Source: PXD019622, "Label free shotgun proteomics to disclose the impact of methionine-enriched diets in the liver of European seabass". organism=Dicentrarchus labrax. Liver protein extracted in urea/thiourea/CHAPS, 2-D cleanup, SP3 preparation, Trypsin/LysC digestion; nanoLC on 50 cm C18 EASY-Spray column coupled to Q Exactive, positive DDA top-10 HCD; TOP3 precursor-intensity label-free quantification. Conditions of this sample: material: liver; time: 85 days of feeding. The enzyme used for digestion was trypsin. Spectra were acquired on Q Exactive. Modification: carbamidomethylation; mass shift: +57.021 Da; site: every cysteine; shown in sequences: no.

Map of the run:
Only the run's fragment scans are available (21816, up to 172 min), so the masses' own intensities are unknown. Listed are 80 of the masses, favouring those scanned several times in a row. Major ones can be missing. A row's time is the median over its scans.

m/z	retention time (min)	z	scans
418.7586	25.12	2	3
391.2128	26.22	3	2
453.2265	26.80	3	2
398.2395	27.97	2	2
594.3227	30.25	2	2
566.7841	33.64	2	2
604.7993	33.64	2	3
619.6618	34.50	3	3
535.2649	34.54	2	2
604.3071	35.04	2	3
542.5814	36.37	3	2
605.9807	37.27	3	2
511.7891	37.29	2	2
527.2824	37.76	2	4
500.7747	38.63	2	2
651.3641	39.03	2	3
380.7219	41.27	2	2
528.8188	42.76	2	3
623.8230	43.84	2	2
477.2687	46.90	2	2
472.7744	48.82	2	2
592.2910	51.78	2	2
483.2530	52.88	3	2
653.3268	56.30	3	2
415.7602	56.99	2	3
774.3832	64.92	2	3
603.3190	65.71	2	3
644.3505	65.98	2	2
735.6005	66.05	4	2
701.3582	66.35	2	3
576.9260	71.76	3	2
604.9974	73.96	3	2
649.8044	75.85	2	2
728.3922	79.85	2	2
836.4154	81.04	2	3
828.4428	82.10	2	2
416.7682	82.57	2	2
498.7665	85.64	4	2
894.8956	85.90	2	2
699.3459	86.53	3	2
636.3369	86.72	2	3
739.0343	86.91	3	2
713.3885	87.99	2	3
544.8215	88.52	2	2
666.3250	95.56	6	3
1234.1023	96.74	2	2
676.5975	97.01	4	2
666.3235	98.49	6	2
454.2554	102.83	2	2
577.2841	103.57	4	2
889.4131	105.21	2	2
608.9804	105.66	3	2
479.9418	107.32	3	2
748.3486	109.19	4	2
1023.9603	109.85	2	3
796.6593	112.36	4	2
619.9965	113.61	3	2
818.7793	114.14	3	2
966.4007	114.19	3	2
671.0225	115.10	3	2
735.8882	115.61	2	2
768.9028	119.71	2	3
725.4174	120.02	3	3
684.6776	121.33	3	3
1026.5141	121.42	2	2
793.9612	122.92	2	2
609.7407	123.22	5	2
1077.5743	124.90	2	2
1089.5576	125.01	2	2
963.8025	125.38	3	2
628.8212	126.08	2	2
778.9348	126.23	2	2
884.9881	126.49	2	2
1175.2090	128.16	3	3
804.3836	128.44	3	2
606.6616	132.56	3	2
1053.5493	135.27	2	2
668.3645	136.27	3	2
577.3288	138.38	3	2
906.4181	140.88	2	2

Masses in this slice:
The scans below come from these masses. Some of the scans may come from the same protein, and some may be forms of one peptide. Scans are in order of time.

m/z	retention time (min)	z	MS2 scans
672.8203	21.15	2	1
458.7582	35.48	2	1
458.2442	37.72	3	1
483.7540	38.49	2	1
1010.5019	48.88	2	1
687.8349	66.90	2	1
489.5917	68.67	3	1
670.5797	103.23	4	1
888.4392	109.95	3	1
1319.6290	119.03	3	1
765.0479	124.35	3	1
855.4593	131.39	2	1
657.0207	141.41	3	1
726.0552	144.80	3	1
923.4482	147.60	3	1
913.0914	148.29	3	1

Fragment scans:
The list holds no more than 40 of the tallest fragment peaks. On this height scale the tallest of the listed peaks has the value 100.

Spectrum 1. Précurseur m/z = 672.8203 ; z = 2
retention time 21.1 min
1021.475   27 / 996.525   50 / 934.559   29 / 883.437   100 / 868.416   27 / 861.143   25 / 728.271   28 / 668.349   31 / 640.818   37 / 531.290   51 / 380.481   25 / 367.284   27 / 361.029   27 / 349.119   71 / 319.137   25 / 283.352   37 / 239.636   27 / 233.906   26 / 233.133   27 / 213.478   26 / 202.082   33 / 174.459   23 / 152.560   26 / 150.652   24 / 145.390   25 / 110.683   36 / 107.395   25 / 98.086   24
Shortlist: {"SNM(ox)LGSAHEVQR": "90%"}
Peak assignments: y4 = 531.290, y5 +H = 668.349, y8 +GSA = 883.437, y9 +L = 996.525, b2 +SN = 202.082, b3 +M(ox) = 349.119, precursor-64^2+ = 640.818

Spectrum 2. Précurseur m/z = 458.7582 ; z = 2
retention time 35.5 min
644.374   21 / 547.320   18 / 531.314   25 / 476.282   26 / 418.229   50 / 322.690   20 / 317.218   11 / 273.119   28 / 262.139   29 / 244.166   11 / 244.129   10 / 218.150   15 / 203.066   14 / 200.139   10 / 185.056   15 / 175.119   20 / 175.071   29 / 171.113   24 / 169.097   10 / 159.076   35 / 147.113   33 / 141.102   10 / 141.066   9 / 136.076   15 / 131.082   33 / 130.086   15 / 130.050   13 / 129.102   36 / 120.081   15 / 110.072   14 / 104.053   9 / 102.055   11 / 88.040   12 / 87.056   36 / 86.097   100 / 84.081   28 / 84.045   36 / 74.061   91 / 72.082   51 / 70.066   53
Shortlist: {"TGNLIGVDK": "99%"}
Peak assignments: y1 +K = 147.113, y2 +D = 262.139, y4 +GV = 418.229, y5 +I = 531.314, b2 +TG = 159.076, b3 +N = 273.119, y1-18 = 129.102, y1-17 = 130.086, y2-18 = 244.129, b2-18 = 141.066, a1 = 74.061, a2 = 131.082, IG internal = 171.113, immonium V = 72.082, immonium K-17 = 84.081, immonium L/I = 86.097, immonium N = 87.056, immonium D = 88.040

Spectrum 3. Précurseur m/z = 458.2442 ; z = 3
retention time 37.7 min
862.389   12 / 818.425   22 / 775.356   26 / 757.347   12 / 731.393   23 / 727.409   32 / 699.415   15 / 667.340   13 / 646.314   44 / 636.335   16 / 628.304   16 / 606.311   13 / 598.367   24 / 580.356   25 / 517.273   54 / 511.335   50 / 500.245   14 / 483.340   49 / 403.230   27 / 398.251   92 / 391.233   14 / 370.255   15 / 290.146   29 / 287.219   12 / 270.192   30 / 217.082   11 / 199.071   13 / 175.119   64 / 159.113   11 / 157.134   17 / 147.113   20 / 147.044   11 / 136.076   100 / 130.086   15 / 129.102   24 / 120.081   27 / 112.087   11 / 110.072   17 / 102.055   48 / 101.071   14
Shortlist: {"RLQLSEENLDR": "99%"}
Peak assignments: y1 +R = 175.119, y2 +D = 290.146, y3 +L = 403.230, y4 +N = 517.273, y5 +E = 646.314, y6 +E = 775.356, y7 +S = 862.389, b2 +RL = 270.192, b3 +Q = 398.251, b4 +L = 511.335, b5 +S = 598.367, b6 +E = 727.409, y4-17 = 500.245, y5-18 = 628.304, y6-18 = 757.347, b5-18 = 580.356, a3 = 370.255, a4 = 483.340, a6 = 699.415, SE-18 internal = 199.071, SE internal = 217.082, immonium Q = 101.071, immonium E = 102.055, immonium R-17 = 112.087

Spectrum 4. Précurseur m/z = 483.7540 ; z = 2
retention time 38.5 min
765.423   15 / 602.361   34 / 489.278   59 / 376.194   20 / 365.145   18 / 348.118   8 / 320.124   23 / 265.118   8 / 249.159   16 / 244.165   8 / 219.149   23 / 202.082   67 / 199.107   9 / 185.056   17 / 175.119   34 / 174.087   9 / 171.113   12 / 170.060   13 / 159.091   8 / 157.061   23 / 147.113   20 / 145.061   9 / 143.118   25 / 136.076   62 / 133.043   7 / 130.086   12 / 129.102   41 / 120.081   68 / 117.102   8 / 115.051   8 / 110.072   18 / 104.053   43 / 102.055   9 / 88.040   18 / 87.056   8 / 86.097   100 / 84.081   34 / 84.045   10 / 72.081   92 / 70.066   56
Shortlist: {"SNYLLNSR": "99%"}
Peak assignments: y1 +R = 175.119, y3 +NS = 376.194, y4 +L = 489.278, y5 +L = 602.361, y6 +Y = 765.423, b2 +SN = 202.082, b3 +Y = 365.145, b2-17 = 185.056, b3-17 = 348.118, a2 = 174.087, immonium L/I = 86.097, immonium N = 87.056, immonium Y = 136.076

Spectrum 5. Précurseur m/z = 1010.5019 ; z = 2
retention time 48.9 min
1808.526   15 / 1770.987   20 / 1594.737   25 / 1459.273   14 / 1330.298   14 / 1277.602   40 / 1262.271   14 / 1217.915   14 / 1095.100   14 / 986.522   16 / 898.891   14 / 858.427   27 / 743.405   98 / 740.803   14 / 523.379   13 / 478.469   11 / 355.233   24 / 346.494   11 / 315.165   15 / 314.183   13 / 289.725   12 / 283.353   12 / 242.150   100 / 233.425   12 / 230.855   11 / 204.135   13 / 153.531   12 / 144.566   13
Shortlist: {"LQIASDENYKDPSNLQGK": "90%"}
Peak assignments: y2 +GK = 204.135, y7 = 743.405, y8 +D = 858.427, y9 +K = 986.522, y14 = 1594.737, b2 +LQ = 242.150, b3 +I = 355.233, b11 = 1277.602, y3-18 = 314.183, y3-17 = 315.165

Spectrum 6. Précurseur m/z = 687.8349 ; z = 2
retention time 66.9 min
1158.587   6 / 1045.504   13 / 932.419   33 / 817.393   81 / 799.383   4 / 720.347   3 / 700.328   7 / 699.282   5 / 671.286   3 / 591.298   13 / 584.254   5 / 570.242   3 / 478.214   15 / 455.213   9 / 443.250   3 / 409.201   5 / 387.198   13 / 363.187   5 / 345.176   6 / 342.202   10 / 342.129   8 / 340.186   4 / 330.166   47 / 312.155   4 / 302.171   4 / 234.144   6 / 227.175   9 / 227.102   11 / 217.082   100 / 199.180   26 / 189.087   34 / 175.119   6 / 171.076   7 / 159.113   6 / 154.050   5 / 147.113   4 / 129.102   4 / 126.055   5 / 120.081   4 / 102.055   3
Shortlist: {"SELIDPEIDESK": "99%"}
Peak assignments: y1 +K = 147.113, y2 +S = 234.144, y3 +E = 363.187, y4 +D = 478.214, y5 +I = 591.298, y6 +E = 720.347, y7 +P = 817.393, y7^2+ = 409.201, y8 +D = 932.419, y9 +I = 1045.504, y10 +L = 1158.587, b2 +SE = 217.082, b3 +L = 330.166, b4 +I = 443.250, y1-18 = 129.102, y3-18 = 345.176, y7-18 = 799.383, b3-18 = 312.155, a2 = 189.087, a3 = 302.171, LI-28 internal = 199.180, PE internal = 227.102, LI internal = 227.175, PEI internal = 340.186, DPE internal = 342.129, LID internal = 342.202, IDPE internal = 455.213, PEIDE internal = 584.254, PEIDES internal = 671.286, immonium E = 102.055

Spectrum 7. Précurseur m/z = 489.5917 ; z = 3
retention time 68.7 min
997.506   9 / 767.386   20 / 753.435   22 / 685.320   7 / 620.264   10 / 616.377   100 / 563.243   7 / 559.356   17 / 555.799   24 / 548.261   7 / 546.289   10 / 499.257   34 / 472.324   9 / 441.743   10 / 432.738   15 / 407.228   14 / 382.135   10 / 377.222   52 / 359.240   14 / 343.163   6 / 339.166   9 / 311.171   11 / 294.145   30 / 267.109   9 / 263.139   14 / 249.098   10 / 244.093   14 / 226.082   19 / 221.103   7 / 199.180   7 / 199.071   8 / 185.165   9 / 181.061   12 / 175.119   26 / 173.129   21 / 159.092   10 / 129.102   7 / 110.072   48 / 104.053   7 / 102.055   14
Shortlist: {"ENLLDEHGSIALR": "99%"}
Peak assignments: y1 +R = 175.119, y3 +AL = 359.240, y4 +I = 472.324, y5 +S = 559.356, y6 +G = 616.377, y7 +H = 753.435, y7^2+ = 377.222, y8^2+ +E = 441.743, y9 +D = 997.506, y9^2+ = 499.257, y10^2+ +L = 555.799, b2 +EN = 244.093, y8-18^2+ = 432.738, b2-18 = 226.082, b3-18 = 339.166, a1 = 102.055, EH-18 internal = 249.098, EH internal = 267.109, DEH internal = 382.135, immonium H = 110.072

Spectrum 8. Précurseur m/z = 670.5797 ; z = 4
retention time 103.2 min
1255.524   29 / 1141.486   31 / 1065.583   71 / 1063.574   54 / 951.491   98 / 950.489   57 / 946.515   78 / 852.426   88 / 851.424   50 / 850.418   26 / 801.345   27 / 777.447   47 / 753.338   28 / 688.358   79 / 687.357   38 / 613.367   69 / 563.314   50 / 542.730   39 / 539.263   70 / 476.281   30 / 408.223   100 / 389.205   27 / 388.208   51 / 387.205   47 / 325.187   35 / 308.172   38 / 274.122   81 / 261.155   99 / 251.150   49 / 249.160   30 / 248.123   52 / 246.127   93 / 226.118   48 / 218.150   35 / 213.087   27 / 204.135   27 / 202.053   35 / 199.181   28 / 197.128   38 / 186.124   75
Shortlist: {"AM(ox)GKPVQYIAVHINPDQMMMFGGK": "90%"}
Peak assignments: y2 +GK = 204.135, y3 +G = 261.155, y4 +F = 408.223, y5 +M = 539.263, y7 +MM = 801.345, y10 +PDQ = 1141.486, y11 +N = 1255.524, y13^2+ +HI = 753.338, y2-18 = 186.124

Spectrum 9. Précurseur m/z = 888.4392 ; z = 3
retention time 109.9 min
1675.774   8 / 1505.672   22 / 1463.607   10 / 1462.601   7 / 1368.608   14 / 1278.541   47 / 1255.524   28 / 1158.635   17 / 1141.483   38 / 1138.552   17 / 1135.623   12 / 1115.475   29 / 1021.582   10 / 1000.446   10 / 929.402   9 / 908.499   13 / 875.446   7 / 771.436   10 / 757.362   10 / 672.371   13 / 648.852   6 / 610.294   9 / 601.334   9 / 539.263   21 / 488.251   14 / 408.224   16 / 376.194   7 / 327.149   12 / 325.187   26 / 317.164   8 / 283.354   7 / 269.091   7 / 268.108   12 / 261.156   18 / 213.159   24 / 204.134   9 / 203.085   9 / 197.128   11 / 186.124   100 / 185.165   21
Against scan 8, this peptide measures about 15.99 Da lighter. Recurring here: that scan's y2, y3, y4, y5, y10 and y11.
Shortlist: {"AMGKPVQYIAVHINPDQMMMFGGK": "99%"}
Peak assignments: y2 +GK = 204.134, y3 +G = 261.156, y4 +F = 408.224, y5 +M = 539.263, y8 +QMM = 929.402, y10 +PD = 1141.483, y11 +N = 1255.524, y12 +I = 1368.608, y13 +H = 1505.672, y15 +AV = 1675.774, y20^2+ = 1138.552, b2 +AM = 203.085, b8 = 875.446, b11 +IAV = 1158.635, y2-18 = 186.124, MGK internal = 317.164, PVQ internal = 325.187, PVQY internal = 488.251, PVQYI internal = 601.334, PVQYIA internal = 672.371

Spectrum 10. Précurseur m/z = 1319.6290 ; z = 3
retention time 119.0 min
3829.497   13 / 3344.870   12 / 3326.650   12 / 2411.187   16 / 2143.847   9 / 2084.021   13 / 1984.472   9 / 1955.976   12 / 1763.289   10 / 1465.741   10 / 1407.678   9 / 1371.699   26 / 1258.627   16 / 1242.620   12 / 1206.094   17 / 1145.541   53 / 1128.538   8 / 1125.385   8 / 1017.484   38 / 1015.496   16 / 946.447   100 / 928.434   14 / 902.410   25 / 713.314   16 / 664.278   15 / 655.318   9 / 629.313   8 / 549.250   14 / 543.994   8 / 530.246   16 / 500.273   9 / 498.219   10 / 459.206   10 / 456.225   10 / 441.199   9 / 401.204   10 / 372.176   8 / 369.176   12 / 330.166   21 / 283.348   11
Shortlist: {"VASELESEGLMAEEAPMVQAQQQELLGAAPGKDEADSK": "90%"}
Peak assignments: y5 = 549.250, y6 +D = 664.278, y9 +PGK = 946.447, y10 +A = 1017.484, y12 +GA = 1145.541, y13 +L = 1258.627, y14 +L = 1371.699, y19 = 1955.976, y20 +Q = 2084.021, y23 +PMV = 2411.187, y23^2+ = 1206.094, b5 = 500.273, b6 +E = 629.313, b9 +SEG = 902.410, b10 +L = 1015.496, y9-18 = 928.434, b4-18 = 369.176, SEL internal = 330.166, ELE internal = 372.176, ASEL internal = 401.204, PMVQ internal = 456.225, SELE internal = 459.206, PMVQAQ internal = 655.318

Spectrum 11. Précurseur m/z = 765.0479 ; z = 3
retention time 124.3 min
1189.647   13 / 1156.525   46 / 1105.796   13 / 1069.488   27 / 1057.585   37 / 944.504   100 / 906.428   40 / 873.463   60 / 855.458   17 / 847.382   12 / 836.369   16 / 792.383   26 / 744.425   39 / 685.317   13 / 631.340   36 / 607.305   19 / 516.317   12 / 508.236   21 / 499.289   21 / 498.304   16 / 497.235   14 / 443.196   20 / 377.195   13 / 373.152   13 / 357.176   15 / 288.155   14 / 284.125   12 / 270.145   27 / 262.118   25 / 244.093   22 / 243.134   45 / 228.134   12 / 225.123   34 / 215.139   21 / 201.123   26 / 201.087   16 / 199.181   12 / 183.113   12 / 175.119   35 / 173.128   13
Shortlist: {"SSLSSAQADFNQLAELDQQIK": "90%"}
Peak assignments: y4 = 516.317, y5 +D = 631.340, y6 +L = 744.425, y7 +E = 873.463, y8 +A = 944.504, y9 +L = 1057.585, b3 +SSL = 288.155, b9 = 847.382, y4-18 = 498.304, y4-17 = 499.289, y7-18 = 855.458, b3-18 = 270.145, b4-18 = 357.176

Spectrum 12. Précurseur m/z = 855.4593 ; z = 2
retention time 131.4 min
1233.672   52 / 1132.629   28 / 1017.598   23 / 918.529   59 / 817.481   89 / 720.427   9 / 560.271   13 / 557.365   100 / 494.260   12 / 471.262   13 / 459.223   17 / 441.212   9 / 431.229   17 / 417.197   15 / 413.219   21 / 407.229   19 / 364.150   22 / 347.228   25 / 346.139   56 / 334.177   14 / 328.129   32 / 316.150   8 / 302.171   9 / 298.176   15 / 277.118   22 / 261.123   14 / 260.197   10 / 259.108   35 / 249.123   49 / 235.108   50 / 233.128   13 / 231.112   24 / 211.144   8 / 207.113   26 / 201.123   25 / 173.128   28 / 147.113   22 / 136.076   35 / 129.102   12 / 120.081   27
Shortlist: {"EFSITDVTPYPISLK": "90%"}
Peak assignments: y1 +K = 147.113, y2 +L = 260.197, y3 +S = 347.228, y5 +PI = 557.365, y6 +Y = 720.427, y7 +P = 817.481, y8 +T = 918.529, y9 +V = 1017.598, y10 +D = 1132.629, y11 +T = 1233.672, b2 +EF = 277.118, b3 +S = 364.150, y1-18 = 129.102, b2-18 = 259.108, b3-18 = 346.139, b4-18 = 459.223, b5-18 = 560.271, a2 = 249.123, SI-28 internal = 173.128, SI internal = 201.123, FS-28 internal = 207.113, PI internal = 211.144, PY-28 internal = 233.128, FS internal = 235.108, PY internal = 261.123, VTP internal = 298.176, SIT internal = 302.171, TDV internal = 316.150, SITD internal = 417.197, PYPI internal = 471.262, immonium F = 120.081, immonium Y = 136.076

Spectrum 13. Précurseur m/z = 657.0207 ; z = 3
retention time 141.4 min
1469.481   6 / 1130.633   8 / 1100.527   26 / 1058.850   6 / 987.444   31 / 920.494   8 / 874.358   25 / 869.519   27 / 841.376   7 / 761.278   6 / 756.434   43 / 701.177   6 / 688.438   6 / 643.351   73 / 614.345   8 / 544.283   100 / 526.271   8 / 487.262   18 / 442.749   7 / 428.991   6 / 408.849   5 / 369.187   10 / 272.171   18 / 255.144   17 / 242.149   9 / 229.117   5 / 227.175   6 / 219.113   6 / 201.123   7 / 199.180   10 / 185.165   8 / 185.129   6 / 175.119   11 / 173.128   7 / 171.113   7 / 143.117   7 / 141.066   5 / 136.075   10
Shortlist: {"IAGIEDCDLLLLVGTNPR": "99%"}
Peak assignments: y1 +R = 175.119, y2 +P = 272.171, y4 +TN = 487.262, y5 +G = 544.283, y6 +V = 643.351, y7 +L = 756.434, y8 +L = 869.519, b2 +IA = 185.129, b3 +G = 242.149, b8 = 874.358, b9 +L = 987.444, b10 +L = 1100.527, y2-17 = 255.144, y3-17 = 369.187, y5-18 = 526.271, GI-28 internal = 143.117, GI internal = 171.113, LL-28 internal = 199.180, DL-28 internal = 201.123, LL internal = 227.175, DL internal = 229.117

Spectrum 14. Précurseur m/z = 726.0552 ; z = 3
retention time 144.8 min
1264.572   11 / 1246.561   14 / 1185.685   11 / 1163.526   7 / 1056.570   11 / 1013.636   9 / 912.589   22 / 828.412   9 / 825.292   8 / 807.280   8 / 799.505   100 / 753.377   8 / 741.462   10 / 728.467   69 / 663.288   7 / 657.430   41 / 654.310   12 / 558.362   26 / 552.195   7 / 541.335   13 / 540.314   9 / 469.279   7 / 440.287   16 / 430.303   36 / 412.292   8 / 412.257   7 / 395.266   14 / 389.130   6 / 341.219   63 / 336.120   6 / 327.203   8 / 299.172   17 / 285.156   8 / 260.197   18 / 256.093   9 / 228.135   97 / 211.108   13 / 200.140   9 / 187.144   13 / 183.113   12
Shortlist: {"LNLVGSEDYGDTLAAVQGLLK": "99%"}
Peak assignments: y2 +LK = 260.197, y3^2+ +L = 187.144, y4 +G = 430.303, y5 +Q = 558.362, y6 +V = 657.430, y7 +A = 728.467, y8 +A = 799.505, y9 +L = 912.589, y10 +T = 1013.636, y12 +GD = 1185.685, b2 +LN = 228.135, b3 +L = 341.219, b4 +V = 440.287, b8 = 828.412, b11 +YGD = 1163.526, b12 +T = 1264.572, y4-18 = 412.292, y5-17 = 541.335, b2-17 = 211.108, b12-18 = 1246.561, a2 = 200.140, VQG internal = 285.156, AVQ internal = 299.172, NLV internal = 327.203, DYG internal = 336.120, GSED internal = 389.130, QGLL internal = 412.257

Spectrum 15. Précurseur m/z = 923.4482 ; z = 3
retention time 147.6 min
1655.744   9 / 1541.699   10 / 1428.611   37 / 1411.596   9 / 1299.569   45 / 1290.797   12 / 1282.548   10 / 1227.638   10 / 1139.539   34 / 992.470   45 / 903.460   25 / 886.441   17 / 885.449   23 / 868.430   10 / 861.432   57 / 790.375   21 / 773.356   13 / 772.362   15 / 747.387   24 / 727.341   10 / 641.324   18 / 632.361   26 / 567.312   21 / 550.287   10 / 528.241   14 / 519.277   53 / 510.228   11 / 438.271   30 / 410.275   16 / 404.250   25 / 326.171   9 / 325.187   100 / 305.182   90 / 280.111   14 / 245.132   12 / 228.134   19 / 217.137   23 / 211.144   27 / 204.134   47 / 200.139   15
Shortlist: {"LMSANSSVLPLNIECFMNDIDVTGK": "99%"}
Peak assignments: y2 +GK = 204.134, y3 +T = 305.182, y4 +V = 404.250, y5 +D = 519.277, y6 +I = 632.361, y7 +D = 747.387, y8 +N = 861.432, y9 +M = 992.470, y10 +F = 1139.539, y11 +C = 1299.569, y12 +E = 1428.611, y13 +I = 1541.699, y14 +N = 1655.744, b2 +LM = 245.132, b8 = 790.375, b9 +L = 903.460, b12 +PLN = 1227.638, y11-17 = 1282.548, y12-17 = 1411.596, b8-18 = 772.362, b8-17 = 773.356, b9-18 = 885.449, b9-17 = 886.441, a2 = 217.137, LN-28 internal = 200.139, LP internal = 211.144, LN internal = 228.134, PLN internal = 325.187, LPLN internal = 438.271, PLNIE internal = 567.312, PLNIEC internal = 727.341

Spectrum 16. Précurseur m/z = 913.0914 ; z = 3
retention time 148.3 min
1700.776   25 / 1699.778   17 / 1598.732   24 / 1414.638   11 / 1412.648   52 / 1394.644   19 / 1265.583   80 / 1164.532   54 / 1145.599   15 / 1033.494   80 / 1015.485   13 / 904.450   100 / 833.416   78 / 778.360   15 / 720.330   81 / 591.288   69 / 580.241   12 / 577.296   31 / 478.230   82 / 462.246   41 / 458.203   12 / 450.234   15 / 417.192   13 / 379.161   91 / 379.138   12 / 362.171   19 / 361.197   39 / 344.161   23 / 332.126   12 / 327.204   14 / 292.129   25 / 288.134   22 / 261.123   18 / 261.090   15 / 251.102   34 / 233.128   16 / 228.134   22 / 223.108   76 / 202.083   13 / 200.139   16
Shortlist: {"SYQVVSNPYTWFTMEALEETWR": "99%"}
Peak assignments: y2 +WR = 361.197, y3 +T = 462.246, y4 +E = 591.288, y5 +E = 720.330, y6 +L = 833.416, y7 +A = 904.450, y8 +E = 1033.494, y9 +M = 1164.532, y10 +T = 1265.583, y11 +F = 1412.648, y12 +W = 1598.732, y13 +T = 1699.778, b2 +SY = 251.102, b3 +Q = 379.161, b4 +V = 478.230, b5 +V = 577.296, y8-18 = 1015.485, y11-18 = 1394.644, a2 = 223.108, a4 = 450.234, QV-28 internal = 200.139, SN internal = 202.083, QV internal = 228.134, PY-28 internal = 233.128, ME internal = 261.090, PY internal = 261.123, TW internal = 288.134, YQ internal = 292.129, QVV internal = 327.204, MEA internal = 332.126, PYT-18 internal = 344.161, PYT internal = 362.171, y13 iso1 = 1700.776

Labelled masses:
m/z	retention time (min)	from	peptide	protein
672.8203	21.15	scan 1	SNM(ox)LGSAHEVQR	sptan1
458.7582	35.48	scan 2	TGNLIGVDK	ndufa12
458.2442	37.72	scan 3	RLQLSEENLDR	Tropomyosin alpha-3 chain (A0A8P4G915)
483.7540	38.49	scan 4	SNYLLNSR	NADH-ubiquinone oxidoreductase 75 kDa subunit, mitochondrial (A0A8C4P134)
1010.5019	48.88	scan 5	LQIASDENYKDPSNLQGK	sptan1
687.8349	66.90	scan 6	SELIDPEIDESK	serbp1a
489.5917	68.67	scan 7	ENLLDEHGSIALR	sptan1
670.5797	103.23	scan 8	AM(ox)GKPVQYIAVHINPDQMMMFGGK	mif
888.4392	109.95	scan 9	AMGKPVQYIAVHINPDQMMMFGGK	mif
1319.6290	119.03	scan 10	VASELESEGLMAEEAPMVQAQQQELLGAAPGKDEADSK	sptan1
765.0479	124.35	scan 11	SSLSSAQADFNQLAELDQQIK	sptan1
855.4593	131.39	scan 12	EFSITDVTPYPISLK	hspa4b
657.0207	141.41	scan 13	IAGIEDCDLLLLVGTNPR	NADH-ubiquinone oxidoreductase 75 kDa subunit, mitochondrial (A0A8C4P134)
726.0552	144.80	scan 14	LNLVGSEDYGDTLAAVQGLLK	sptan1
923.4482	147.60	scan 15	LMSANSSVLPLNIECFMNDIDVTGK	hspa4b
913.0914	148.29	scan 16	SYQVVSNPYTWFTMEALEETWR	sptan1

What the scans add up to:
- Scans 1, 5, 7, 10, 11, 14 and 16: 7 peptides of Spectrin alpha chain, non-erythrocytic 1 (sptan1, A0A8C4ER16). These scans cover residues 64-81, 1033-1045, 1152-1189, 1228-1239, 1897-1917 and 2145-2187 of its 2479 residues.
- Scans 4 and 13: 2 peptides of NADH-ubiquinone oxidoreductase 75 kDa subunit, mitochondrial (A0A8C4P134). These scans cover residues 400-425 of its 745 residues.
- Scans 12 and 15: 2 peptides of Heat shock protein 4b (hspa4b, A0A8C4DUU6). These scans cover residues 276-300 and 400-414 of its 854 residues.